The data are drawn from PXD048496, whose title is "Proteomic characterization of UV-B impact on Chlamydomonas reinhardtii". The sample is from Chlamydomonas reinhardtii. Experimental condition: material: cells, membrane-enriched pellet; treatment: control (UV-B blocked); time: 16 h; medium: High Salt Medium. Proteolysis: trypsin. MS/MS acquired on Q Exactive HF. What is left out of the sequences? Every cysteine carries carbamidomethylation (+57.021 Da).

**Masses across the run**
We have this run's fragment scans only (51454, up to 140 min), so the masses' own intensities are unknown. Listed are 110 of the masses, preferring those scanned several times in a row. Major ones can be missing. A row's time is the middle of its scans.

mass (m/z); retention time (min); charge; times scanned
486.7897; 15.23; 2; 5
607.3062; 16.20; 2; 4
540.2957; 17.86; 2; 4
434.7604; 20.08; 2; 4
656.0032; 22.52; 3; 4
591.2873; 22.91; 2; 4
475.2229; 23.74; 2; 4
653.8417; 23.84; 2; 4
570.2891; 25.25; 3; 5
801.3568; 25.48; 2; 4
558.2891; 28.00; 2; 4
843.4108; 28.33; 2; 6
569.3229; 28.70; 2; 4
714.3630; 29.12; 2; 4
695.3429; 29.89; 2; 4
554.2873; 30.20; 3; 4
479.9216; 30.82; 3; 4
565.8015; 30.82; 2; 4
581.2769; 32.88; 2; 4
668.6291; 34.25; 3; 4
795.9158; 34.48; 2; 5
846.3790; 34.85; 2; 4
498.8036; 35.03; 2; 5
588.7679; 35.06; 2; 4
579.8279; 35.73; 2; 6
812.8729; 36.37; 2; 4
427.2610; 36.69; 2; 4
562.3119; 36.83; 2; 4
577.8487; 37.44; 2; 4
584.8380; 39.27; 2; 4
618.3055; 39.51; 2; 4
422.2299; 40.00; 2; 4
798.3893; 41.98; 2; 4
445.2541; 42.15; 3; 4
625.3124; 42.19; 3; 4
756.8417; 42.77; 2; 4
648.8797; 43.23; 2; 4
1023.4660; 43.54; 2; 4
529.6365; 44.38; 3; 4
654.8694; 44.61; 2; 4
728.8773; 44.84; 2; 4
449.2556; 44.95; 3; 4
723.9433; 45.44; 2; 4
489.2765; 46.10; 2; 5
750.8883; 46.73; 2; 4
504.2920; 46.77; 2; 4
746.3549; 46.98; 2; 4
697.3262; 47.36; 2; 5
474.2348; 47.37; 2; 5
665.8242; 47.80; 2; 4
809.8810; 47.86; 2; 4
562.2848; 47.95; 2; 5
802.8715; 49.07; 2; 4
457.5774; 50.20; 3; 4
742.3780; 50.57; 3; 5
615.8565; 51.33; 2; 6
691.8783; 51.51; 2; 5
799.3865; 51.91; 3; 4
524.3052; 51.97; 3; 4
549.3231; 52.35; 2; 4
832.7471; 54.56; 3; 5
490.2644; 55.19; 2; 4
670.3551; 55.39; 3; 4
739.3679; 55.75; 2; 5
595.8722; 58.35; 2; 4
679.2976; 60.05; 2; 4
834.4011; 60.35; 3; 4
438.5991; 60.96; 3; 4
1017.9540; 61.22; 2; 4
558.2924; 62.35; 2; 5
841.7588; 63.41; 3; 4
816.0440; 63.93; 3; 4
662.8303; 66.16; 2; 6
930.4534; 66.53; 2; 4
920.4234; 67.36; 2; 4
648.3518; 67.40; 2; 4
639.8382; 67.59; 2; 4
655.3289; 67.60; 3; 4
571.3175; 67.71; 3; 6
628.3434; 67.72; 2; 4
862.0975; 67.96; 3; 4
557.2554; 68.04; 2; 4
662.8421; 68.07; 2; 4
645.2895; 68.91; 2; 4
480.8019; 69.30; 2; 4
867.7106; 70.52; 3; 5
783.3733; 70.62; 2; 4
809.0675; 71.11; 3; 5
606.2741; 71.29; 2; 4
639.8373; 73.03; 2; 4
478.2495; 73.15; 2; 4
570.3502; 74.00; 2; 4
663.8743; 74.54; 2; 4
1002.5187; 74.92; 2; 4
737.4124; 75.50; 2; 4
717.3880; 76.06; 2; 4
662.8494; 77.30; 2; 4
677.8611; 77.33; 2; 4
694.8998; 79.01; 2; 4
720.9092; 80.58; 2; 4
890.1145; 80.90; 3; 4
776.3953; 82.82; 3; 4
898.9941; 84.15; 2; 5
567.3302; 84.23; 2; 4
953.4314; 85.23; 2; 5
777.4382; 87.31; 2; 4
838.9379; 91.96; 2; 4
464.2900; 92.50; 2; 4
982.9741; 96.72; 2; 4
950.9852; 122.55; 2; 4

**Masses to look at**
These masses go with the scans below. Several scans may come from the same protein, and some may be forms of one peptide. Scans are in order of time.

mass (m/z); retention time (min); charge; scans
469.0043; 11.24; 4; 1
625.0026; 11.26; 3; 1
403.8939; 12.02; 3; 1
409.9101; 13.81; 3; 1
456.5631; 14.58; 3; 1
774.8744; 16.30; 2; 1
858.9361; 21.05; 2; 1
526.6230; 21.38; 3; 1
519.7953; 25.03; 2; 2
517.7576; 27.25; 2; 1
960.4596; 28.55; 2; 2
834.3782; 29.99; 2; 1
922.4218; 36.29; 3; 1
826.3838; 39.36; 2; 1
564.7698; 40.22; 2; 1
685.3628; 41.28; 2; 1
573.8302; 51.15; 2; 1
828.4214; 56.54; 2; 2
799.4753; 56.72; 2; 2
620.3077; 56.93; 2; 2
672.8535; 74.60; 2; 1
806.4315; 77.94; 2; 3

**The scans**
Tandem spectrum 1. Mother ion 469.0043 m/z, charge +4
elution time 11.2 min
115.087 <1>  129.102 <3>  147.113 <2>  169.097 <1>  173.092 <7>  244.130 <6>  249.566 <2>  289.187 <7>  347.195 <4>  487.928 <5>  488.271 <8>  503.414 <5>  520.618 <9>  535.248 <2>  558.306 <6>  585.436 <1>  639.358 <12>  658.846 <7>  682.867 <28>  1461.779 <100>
Annotation: 129.102 y1-H2O, 147.113 y1, 169.097 int AP, 173.092 b2, 244.130 b3, 347.195 y3, 487.928 y14+++, 639.358 y12++, 682.867 y13++, 1461.779 y14
Potential peptides:
1) TAAAPPSTSAPRPIHAAEK	very likely, 90%
From: Translation initiation factor eIF2B subunit delta (CHLRE_12g558650v5, A0A2K3D5N4)

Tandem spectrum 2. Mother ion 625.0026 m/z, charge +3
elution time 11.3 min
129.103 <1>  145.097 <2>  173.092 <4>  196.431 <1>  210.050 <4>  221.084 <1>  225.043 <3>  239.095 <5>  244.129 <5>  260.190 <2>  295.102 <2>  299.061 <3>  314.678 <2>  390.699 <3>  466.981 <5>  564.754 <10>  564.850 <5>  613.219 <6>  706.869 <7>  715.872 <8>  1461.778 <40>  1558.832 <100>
The same neutral mass as scan 1, in a different charge state and at about the same time. Shared peaks include scan 1's b2, b3 and y14.
Annotation: 129.103 y1-H2O, 145.097 a2, 173.092 b2, 244.129 b3, 1461.778 y14, 1558.832 y15
Potential peptides:
1) TAAAPPSTSAPRPIHAAEK	toss-up, 60%
From: Translation initiation factor eIF2B subunit delta (CHLRE_12g558650v5, A0A2K3D5N4), if the peptide is right

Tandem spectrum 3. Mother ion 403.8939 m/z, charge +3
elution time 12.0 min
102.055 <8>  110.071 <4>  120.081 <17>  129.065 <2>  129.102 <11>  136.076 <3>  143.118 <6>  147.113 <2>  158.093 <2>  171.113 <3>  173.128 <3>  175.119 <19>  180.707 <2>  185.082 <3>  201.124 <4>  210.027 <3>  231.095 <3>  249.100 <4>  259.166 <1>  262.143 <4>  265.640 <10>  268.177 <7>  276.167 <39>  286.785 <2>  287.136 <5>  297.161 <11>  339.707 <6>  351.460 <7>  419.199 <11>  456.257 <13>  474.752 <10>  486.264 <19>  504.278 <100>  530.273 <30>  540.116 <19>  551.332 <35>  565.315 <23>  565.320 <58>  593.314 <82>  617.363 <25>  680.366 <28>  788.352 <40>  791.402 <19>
Annotation: 102.055 imm(E), 110.071 imm(H), 143.118 a2, 158.093 y1-NH3, 171.113 b2, 173.128 int TV-CO, 175.119 y1, 201.124 int TV, 287.136 y2-NH3, 297.161 b5++, 456.257 b4, 486.264 y4-H2O, 504.278 y4, 565.320 a5, 593.314 b5, 617.363 y5
Potential peptides:
1) GLREHITVER	near certain, 99%
From: PTC1m (PTC1p, A8HYL9)

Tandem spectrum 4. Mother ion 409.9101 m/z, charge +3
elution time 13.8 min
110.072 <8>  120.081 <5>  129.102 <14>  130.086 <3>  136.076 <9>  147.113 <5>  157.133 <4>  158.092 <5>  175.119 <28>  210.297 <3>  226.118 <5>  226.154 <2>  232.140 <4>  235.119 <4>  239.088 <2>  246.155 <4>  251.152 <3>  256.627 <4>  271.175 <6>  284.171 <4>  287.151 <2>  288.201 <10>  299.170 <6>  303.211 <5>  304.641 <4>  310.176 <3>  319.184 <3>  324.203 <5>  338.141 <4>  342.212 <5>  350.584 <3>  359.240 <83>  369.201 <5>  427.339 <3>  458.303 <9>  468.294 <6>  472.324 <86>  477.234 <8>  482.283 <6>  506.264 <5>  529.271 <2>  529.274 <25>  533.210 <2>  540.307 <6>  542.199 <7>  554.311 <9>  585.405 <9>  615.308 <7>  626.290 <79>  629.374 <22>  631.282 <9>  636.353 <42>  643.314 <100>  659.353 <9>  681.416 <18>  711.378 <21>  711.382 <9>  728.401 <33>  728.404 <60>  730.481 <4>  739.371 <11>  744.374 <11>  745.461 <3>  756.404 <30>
Annotation: 158.092 y1-NH3, 175.119 y1, 256.627 b4-NH3++, 271.175 y2-NH3, 288.201 y2, 342.212 y3-NH3, 359.240 y3, 472.324 y4, 529.274 b4, 585.405 y5, 626.290 b5-NH3, 643.314 b5, 728.404 a6, 739.371 b6-NH3, 756.404 b6
Potential peptides:
1) KREDNIIALR	near certain, 99%
From: Importin subunit alpha (CHLRE_04g215850v5, A8J9Q1)

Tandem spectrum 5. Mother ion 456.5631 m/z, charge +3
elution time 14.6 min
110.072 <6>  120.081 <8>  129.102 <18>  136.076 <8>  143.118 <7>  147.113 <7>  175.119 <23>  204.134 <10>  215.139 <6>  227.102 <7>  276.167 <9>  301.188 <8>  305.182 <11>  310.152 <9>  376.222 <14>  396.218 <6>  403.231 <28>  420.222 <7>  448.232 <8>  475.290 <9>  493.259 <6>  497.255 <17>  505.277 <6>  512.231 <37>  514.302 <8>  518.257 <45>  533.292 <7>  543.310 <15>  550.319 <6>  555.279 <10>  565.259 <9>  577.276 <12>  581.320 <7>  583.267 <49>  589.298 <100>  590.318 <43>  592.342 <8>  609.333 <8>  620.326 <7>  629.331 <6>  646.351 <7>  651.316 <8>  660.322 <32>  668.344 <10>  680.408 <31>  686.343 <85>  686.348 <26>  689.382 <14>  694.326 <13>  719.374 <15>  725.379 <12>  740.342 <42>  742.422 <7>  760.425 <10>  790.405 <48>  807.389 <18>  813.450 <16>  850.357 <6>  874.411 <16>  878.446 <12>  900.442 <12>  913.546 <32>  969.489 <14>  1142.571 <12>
Annotation: 110.072 imm(H), 175.119 y1, 310.152 b3, 403.231 y3, 420.222 y8-NH3++, 512.231 b5, 518.257 y4, 565.259 b6-H2O, 583.267 b6, 589.298 y5, 668.344 y6-H2O, 686.348 y6
Potential peptides:
1) ATHMAAVPADIDR	near certain, 99%
From: Methyltransferase type 11 domain-containing protein (CHLRE_12g503650v5, A8IJL8)

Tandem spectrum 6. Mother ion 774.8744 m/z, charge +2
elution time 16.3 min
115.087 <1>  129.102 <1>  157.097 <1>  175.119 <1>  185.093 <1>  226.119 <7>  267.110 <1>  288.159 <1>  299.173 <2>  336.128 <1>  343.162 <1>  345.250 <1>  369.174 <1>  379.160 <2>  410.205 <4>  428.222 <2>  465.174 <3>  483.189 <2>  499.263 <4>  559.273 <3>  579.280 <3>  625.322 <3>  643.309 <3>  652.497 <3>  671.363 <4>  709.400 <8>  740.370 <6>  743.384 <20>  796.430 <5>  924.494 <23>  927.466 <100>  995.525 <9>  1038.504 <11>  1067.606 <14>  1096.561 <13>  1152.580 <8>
Annotation: 129.102 y1-H2O, 185.093 a2, 226.119 int PQ, 379.160 b4-H2O, 410.205 int PSPQ, 428.222 y4, 499.263 y5, 743.384 y7, 927.466 y9, 1038.504 y10-NH3, 1152.580 y11
Potential peptides:
1) (-17.03)-QTPSPQPSPFAGHSK	very likely, 90%
From: Translation initiation factor eIF2B subunit delta (CHLRE_12g558650v5, A0A2K3D5N4)

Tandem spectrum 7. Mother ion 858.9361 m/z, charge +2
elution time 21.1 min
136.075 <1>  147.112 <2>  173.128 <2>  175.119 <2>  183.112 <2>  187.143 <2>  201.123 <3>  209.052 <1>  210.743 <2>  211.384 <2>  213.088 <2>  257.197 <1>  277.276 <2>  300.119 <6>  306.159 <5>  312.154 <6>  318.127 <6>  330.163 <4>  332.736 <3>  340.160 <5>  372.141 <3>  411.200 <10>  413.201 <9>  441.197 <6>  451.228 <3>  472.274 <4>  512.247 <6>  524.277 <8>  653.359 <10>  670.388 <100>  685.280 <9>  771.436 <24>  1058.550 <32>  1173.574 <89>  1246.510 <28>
Annotation: 147.112 y1, 173.128 a2, 183.112 b2-H2O, 201.123 b2, 312.154 b3-H2O, 330.163 b3, 340.160 int PQN, 411.200 int PQNA, 413.201 b4-H2O, 653.359 y6-NH3, 670.388 y6, 771.436 y7, 1058.550 y10, 1173.574 y11
Potential peptides:
1) ISETLDDTATPQNAIK	very likely, 90%
From: Uncharacterized protein (CHLRE_09g393350v5, A8IZU4)

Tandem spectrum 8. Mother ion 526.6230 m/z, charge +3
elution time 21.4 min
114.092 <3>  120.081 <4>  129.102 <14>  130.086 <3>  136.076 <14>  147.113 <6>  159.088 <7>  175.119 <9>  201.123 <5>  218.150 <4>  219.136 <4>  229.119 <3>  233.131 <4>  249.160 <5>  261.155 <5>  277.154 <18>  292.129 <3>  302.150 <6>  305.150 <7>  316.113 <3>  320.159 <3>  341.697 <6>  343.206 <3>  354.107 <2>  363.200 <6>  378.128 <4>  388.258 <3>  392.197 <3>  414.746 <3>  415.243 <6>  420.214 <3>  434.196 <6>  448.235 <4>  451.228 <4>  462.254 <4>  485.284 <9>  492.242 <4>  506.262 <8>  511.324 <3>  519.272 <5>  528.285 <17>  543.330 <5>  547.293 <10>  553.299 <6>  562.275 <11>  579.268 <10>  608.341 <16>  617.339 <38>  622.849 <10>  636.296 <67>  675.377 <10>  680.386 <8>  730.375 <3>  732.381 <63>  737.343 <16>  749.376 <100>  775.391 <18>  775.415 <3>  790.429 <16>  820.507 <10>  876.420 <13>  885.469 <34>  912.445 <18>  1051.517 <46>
Annotation: 129.102 y1-H2O, 130.086 y1-NH3, 136.076 imm(Y), 147.113 y1, 201.123 a2, 218.150 y2, 229.119 b2, 388.258 y4, 608.341 y6, 622.849 y12-H2O++, 675.377 y13++
Potential peptides:
1) IDSADKQLVGYAVAK	very likely, 90%
From: Translation initiation factor eIF2B subunit delta (CHLRE_12g558650v5, A0A2K3D5N4)

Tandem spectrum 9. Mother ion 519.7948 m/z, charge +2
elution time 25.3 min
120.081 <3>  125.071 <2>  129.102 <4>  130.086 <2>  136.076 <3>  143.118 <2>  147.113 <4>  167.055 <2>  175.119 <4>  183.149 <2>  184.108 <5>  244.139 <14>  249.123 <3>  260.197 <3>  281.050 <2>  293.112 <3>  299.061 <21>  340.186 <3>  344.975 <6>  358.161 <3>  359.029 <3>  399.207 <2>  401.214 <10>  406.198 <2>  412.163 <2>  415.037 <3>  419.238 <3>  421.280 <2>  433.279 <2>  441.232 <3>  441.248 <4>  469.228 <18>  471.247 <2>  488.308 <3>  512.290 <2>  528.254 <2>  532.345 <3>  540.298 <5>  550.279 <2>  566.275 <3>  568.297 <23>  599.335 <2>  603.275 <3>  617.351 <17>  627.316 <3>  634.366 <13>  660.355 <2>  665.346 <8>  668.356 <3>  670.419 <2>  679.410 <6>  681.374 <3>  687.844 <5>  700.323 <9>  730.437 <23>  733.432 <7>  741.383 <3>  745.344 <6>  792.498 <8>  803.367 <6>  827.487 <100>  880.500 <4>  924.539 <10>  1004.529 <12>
Annotation: 129.102 y1-H2O, 130.086 y1-NH3, 147.113 y1, 184.108 a2, 260.197 y2, 340.186 int PIE, 358.161 int EEV, 469.228 int PIEE, 471.247 int IEEV, 488.308 y4, 568.297 int PIEEV, 599.335 y5-H2O, 617.351 y5, 665.346 int PPIEEV, 730.437 y6, 827.487 y7, 924.539 y8
Potential peptides:
1) NPPIEEVIK	near certain, 99%
From: Importin subunit alpha (CHLRE_04g215850v5, A8J9Q1)

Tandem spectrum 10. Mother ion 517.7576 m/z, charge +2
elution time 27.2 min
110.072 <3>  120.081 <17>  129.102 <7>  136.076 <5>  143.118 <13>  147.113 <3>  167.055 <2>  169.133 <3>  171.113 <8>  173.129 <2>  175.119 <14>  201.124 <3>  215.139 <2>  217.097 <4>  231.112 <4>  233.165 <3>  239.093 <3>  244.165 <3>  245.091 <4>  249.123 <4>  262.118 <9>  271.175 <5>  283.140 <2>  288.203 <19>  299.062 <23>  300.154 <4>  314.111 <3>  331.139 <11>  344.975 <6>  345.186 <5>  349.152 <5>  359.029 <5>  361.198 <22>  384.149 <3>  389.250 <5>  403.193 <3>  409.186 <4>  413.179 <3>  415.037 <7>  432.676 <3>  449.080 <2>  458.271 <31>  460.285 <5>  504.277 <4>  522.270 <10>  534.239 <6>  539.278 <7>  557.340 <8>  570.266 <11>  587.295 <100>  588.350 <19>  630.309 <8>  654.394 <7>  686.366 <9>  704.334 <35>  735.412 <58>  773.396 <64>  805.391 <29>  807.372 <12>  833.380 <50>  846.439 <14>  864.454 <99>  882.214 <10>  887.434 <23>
Annotation: 120.081 imm(F), 175.119 y1, 245.091 b2-NH3, 262.118 b2, 331.139 b3-H2O, 349.152 b3, 361.198 y2, 570.266 y4-NH3, 587.295 y4, 686.366 y5, 773.396 y6, 887.434 y7
Potential peptides:
1) FNSVPEWR	near certain, 99%
From: PTC1m (PTC1p, A8HYL9)
Probably co-isolated: AVEFAGATLR, charge 2, m/z 517.79; its peaks: 171.113 b2, 288.203 y2, 300.154 b3, 389.250 y3, 460.285 y4, 588.350 y6, 735.412 y7, 864.454 y8

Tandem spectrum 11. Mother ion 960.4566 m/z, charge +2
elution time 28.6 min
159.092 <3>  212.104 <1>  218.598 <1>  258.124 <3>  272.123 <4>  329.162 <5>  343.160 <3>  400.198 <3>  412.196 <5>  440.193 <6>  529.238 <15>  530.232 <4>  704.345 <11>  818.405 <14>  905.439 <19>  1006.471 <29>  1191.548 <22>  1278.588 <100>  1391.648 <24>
Annotation: 159.092 imm(W), 258.124 int AW, 272.123 b3, 329.162 int AAW, 400.198 int AAWA, 440.193 b4-H2O, 529.238 b5, 704.345 y6, 818.405 y8, 905.439 y9, 1006.471 y10, 1191.548 y12, 1278.588 y13
Potential peptides:
1) EAAWAISNATSGGSNDQIK	very likely, 90%
From: Importin subunit alpha (CHLRE_04g215850v5, A8J9Q1)

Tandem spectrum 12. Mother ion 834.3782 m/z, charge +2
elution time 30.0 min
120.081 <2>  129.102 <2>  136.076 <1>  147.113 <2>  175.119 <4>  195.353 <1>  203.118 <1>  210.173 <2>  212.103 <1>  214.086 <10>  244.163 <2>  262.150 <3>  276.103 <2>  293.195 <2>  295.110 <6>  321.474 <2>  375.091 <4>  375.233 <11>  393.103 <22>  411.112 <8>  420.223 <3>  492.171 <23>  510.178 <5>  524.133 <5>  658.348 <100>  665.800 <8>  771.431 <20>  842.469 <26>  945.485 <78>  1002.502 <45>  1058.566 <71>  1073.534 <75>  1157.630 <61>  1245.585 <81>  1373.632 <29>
Annotation: 120.081 imm(F), 175.119 y1, 262.150 y2, 295.110 b2, 375.233 y3, 658.348 y6, 771.431 y7, 842.469 y8, 1002.502 y9, 1073.534 y10, 1245.585 y12, 1373.632 y13
Potential peptides:
1) FM(+15.99)QGDACALPADLSR	near certain, 99%
From: Methyltransferase type 11 domain-containing protein (CHLRE_12g503650v5, A8IJL8)

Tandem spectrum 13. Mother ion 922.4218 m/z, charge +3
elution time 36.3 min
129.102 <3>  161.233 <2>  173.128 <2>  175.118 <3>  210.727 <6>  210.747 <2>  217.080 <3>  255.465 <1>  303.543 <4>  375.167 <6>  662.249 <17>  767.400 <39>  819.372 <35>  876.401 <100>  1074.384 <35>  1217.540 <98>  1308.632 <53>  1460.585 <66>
Annotation: 173.128 a2, 175.118 y1, 217.080 int DT, 819.372 y8, 876.401 y9, 1217.540 y12, 1460.585 y14
Potential peptides:
1) ISLDTNLCM(+15.99)IKENPEDGPSCAATGR	toss-up, 60%
From: SPX domain-containing protein (CHLRE_09g402775v5, A0A2K3DF66), if the peptide is right

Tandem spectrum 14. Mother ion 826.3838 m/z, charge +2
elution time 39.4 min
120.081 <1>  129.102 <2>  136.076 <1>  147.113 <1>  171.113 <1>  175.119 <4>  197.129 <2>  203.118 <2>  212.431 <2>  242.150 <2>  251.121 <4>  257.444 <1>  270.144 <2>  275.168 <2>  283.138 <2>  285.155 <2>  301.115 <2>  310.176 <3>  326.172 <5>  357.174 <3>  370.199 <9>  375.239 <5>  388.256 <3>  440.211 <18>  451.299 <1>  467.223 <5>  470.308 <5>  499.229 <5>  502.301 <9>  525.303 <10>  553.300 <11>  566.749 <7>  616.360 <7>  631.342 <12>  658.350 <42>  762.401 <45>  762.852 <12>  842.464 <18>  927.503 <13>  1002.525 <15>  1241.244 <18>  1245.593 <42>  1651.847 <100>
Compared with scan 12, the neutral mass is about 15.99 Da lighter. The peaks in common include scan 12's y1, y3, y6, y8 and y12.
Annotation: 120.081 imm(F), 175.119 y1, 251.121 a2, 301.115 int QGD, 375.239 y3, 658.350 y6, 842.464 y8, 1245.593 y12
Potential peptides:
1) FMQGDACALPADLSR	very likely, 90%
From: Methyltransferase type 11 domain-containing protein (CHLRE_12g503650v5, A8IJL8)

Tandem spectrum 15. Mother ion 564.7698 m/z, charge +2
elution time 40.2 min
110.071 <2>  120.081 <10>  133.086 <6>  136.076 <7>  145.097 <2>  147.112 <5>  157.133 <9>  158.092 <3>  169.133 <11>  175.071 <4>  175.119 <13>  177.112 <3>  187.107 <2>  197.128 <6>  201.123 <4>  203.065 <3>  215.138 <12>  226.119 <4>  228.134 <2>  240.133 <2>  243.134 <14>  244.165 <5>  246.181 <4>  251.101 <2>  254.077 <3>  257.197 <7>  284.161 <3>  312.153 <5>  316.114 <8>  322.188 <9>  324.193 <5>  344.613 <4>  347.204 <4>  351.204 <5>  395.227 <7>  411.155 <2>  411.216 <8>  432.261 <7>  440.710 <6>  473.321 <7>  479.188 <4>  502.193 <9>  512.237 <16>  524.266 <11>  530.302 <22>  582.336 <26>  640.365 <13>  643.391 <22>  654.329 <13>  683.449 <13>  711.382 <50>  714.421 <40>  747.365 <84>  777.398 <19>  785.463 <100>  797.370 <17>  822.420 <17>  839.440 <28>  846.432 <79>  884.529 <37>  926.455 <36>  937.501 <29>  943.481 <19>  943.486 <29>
Annotation: 120.081 imm(F), 158.092 y1-NH3, 175.071 a2, 175.119 y1, 203.065 b2, 322.188 y2, 411.216 y6-H2O++, 582.336 y4, 711.382 y5, 822.420 y6-NH3, 839.440 y6, 926.455 y7
Potential peptides:
1) DSSQELFFR	near certain, 99%
From: SPX domain-containing protein (CHLRE_09g402775v5, A0A2K3DF66)
Probably co-isolated: ALPVDEAWVK, charge 2, m/z 564.31; its peaks: 147.112 y1, 246.181 y2, 432.261 y3, 747.365 y6, 846.432 y7, 943.486 y8

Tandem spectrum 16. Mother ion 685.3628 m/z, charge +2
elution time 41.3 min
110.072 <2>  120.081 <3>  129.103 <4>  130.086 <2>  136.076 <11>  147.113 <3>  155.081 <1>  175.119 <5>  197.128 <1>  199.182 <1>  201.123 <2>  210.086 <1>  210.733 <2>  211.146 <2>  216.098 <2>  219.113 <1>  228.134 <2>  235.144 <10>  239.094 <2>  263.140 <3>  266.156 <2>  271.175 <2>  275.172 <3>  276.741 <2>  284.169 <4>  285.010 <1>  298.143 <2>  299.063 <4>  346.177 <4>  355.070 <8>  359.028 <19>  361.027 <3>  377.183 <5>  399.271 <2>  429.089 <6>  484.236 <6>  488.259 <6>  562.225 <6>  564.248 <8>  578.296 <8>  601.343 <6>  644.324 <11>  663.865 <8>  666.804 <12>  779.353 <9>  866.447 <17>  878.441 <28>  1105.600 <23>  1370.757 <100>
Annotation: 110.072 imm(H), 120.081 imm(F), 129.103 y1-H2O, 130.086 y1-NH3, 136.076 imm(Y), 147.113 y1, 235.144 a2, 263.140 b2, 284.169 y2, 377.183 b3, 488.259 y4, 601.343 y5, 878.441 y7, 1105.600 y9
Potential peptides:
1) YVNINYLGFHK as its M+2 isotope	near certain, 99%
From: SPX domain-containing protein (CHLRE_09g402775v5, A0A2K3DF66)

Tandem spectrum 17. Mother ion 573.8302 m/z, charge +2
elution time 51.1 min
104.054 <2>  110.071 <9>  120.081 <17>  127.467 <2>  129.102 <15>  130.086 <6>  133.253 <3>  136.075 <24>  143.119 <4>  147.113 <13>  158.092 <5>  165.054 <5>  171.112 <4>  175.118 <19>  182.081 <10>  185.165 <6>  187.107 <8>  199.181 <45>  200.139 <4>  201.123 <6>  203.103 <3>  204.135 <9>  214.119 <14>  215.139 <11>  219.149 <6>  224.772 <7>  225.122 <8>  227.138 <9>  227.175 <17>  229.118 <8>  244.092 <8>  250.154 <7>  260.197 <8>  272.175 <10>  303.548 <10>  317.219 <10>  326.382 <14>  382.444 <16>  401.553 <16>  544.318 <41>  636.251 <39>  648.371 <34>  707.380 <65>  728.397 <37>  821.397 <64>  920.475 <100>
Annotation: 120.081 imm(F), 129.102 y1-H2O, 130.086 y1-NH3, 147.113 y1, 187.107 y2-NH3, 199.181 a2, 204.135 y2, 227.175 b2, 317.219 y3, 707.380 y6, 920.475 y8
Potential peptides:
1) LIVNFDQIGK	likely, 70%
From: Peptidase S8/S53 domain-containing protein (CHLRE_16g685250v5, A0A2K3CUS3), if the peptide is right

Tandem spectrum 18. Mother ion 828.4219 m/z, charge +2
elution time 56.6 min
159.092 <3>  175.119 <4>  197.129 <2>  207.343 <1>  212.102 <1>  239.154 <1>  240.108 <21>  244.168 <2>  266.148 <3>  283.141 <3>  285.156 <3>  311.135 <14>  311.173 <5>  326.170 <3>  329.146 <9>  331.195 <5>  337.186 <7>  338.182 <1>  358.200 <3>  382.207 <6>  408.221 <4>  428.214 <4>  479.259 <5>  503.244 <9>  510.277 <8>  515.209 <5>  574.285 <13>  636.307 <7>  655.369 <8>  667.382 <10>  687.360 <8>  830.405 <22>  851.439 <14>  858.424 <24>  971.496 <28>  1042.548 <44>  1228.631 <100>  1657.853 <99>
Annotation: 159.092 imm(W), 244.168 y2, 285.156 int LGN, 311.135 b3-H2O, 329.146 b3, 331.195 y3, 428.214 b4, 503.244 y5, 574.285 y6, 687.360 y7, 858.424 y9, 1042.548 y11, 1228.631 y12
Potential peptides:
1) EQAVWALGNIAGDSPK	near certain, 99%
From: Importin subunit alpha (CHLRE_04g215850v5, A8J9Q1)

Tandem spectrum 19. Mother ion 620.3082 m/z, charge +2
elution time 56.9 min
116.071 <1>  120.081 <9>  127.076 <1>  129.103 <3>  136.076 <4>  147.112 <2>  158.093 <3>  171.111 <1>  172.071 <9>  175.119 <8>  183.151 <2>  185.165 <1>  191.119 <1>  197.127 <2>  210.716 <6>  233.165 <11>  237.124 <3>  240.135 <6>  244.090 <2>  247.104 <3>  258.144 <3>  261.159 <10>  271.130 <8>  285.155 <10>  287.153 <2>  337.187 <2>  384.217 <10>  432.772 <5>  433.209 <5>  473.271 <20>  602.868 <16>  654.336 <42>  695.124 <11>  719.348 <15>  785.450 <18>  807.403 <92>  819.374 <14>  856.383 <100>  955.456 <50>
Annotation: 120.081 imm(F), 158.093 y1-NH3, 172.071 b2, 175.119 y1, 285.155 b3, 384.217 b4, 654.336 y6, 856.383 y8, 955.456 y9
Potential peptides:
1) GNLVSDFGFGAR	very likely, 90%
From: Uncharacterized protein (CHLRE_06g281800v5, A8J230)

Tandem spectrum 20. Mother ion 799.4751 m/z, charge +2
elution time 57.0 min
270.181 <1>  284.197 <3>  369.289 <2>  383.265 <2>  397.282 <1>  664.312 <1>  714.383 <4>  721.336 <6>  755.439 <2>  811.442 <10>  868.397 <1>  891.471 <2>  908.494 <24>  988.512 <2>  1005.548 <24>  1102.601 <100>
Annotation: 270.181 int GLV, 284.197 b3, 369.289 a4, 383.265 int LGLV, 397.282 b4, 714.383 y8, 811.442 y9, 891.471 y10-NH3, 908.494 y10, 1005.548 y11, 1102.601 y12
Potential peptides:
1) LLGLVPPPPPAGGGSLR	very likely, 90%
From: SPX domain-containing protein (CHLRE_09g402775v5, A0A2K3DF66)

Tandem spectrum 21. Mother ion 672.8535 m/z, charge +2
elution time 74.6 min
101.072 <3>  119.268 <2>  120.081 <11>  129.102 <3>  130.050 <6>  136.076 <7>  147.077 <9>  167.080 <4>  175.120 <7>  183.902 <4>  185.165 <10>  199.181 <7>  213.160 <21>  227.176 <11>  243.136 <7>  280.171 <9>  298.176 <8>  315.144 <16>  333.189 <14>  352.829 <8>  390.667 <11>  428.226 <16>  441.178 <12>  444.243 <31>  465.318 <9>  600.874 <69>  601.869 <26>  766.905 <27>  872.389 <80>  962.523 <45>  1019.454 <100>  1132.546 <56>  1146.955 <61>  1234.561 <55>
Annotation: 120.081 imm(F), 136.076 imm(Y), 175.120 y1, 185.165 a2, 199.181 int LL-CO, 213.160 b2, 227.176 int LL, 333.189 y3, 872.389 y8, 1019.454 y9, 1132.546 y10
Potential peptides:
1) VLLFGGFYDTGR	very likely, 90%
From: DUF4110 domain-containing protein (CHLRE_09g398200v5, A0A2K3DD09)

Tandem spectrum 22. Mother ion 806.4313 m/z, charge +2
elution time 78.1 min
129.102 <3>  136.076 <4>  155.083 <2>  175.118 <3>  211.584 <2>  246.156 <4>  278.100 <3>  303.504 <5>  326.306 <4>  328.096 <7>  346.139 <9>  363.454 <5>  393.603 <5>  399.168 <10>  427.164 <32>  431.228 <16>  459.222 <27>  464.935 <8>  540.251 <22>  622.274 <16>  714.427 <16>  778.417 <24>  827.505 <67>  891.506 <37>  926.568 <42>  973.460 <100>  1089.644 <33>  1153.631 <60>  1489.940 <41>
Annotation: 136.076 imm(Y), 155.083 a2, 175.118 y1, 346.139 b3, 431.228 a4, 459.222 b4, 714.427 y6-CH4SO, 778.417 y6, 827.505 y7-CH4SO, 891.506 y7, 926.568 y8-CH4SO, 1089.644 y9-CH4SO, 1153.631 y9
Potential peptides:
1) (-17.03)-QAYLYVINKIM(+15.99)TR	very likely, 90%
From: ATP synthase subunit b, chloroplastic (atpF, Q8HTL5)

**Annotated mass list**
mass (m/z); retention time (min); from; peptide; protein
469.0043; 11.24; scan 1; TAAAPPSTSAPRPIHAAEK; Translation initiation factor eIF2B subunit delta (A0A2K3D5N4)
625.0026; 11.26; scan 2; TAAAPPSTSAPRPIHAAEK (uncertain); Translation initiation factor eIF2B subunit delta (A0A2K3D5N4), if the peptide is right
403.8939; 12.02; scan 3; GLREHITVER; PTC1p
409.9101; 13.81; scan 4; KREDNIIALR; Importin subunit alpha (A8J9Q1)
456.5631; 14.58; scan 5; ATHMAAVPADIDR; Methyltransferase type 11 domain-containing protein (A8IJL8)
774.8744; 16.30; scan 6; (-17.03)-QTPSPQPSPFAGHSK; Translation initiation factor eIF2B subunit delta (A0A2K3D5N4)
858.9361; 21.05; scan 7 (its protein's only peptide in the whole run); ISETLDDTATPQNAIK; Uncharacterized protein (A8IZU4) (rests on one peptide)
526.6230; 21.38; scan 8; IDSADKQLVGYAVAK; Translation initiation factor eIF2B subunit delta (A0A2K3D5N4)
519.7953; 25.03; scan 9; NPPIEEVIK; Importin subunit alpha (A8J9Q1)
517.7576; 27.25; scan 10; FNSVPEWR; PTC1p
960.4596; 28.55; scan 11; EAAWAISNATSGGSNDQIK; Importin subunit alpha (A8J9Q1)
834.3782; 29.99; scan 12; FM(+15.99)QGDACALPADLSR; Methyltransferase type 11 domain-containing protein (A8IJL8)
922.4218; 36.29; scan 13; ISLDTNLCM(+15.99)IKENPEDGPSCAATGR (uncertain); SPX domain-containing protein (A0A2K3DF66), if the peptide is right
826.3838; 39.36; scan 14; FMQGDACALPADLSR; Methyltransferase type 11 domain-containing protein (A8IJL8)
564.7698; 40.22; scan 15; DSSQELFFR; SPX domain-containing protein (A0A2K3DF66)
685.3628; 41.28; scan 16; YVNINYLGFHK as its M+2 isotope; SPX domain-containing protein (A0A2K3DF66)
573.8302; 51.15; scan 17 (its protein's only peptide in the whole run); LIVNFDQIGK (uncertain); Peptidase S8/S53 domain-containing protein (A0A2K3CUS3), if the peptide is right (rests on one peptide)
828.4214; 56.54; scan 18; EQAVWALGNIAGDSPK; Importin subunit alpha (A8J9Q1)
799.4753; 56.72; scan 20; LLGLVPPPPPAGGGSLR; SPX domain-containing protein (A0A2K3DF66)
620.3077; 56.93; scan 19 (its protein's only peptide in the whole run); GNLVSDFGFGAR; Uncharacterized protein (A8J230) (rests on one peptide)
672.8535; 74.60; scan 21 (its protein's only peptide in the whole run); VLLFGGFYDTGR; DUF4110 domain-containing protein (A0A2K3DD09) (rests on one peptide)
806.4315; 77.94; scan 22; (-17.03)-QAYLYVINKIM(+15.99)TR; atpF

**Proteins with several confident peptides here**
- Scans 1, 6 and 8: 3 peptides of Translation initiation factor eIF2B subunit delta (CHLRE_12g558650v5, A0A2K3D5N4). These scans cover residues 93-111, 151-165 and 470-484 of its 691 residues. Scan 2 may belong here too.
- Scans 3 and 10: 2 peptides of PTC1m (PTC1p, A8HYL9). These scans cover residues 9-16 and 287-296 of its 805 residues.
- Scans 4, 9, 11 and 18: 4 peptides of Importin subunit alpha (CHLRE_04g215850v5, A8J9Q1). These scans cover residues 24-33, 106-114, 177-192 and 389-407 of its 555 residues.
- Scans 5, 12 and 14: 2 peptides of Methyltransferase type 11 domain-containing protein (CHLRE_12g503650v5, A8IJL8). These scans cover residues 165-177 and 182-196 of its 308 residues.
- Scans 15, 16 and 20: 3 peptides of SPX domain-containing protein (CHLRE_09g402775v5, A0A2K3DF66). These scans cover residues 60-68, 128-138 and 607-623 of its 778 residues. Scan 13 may belong here too.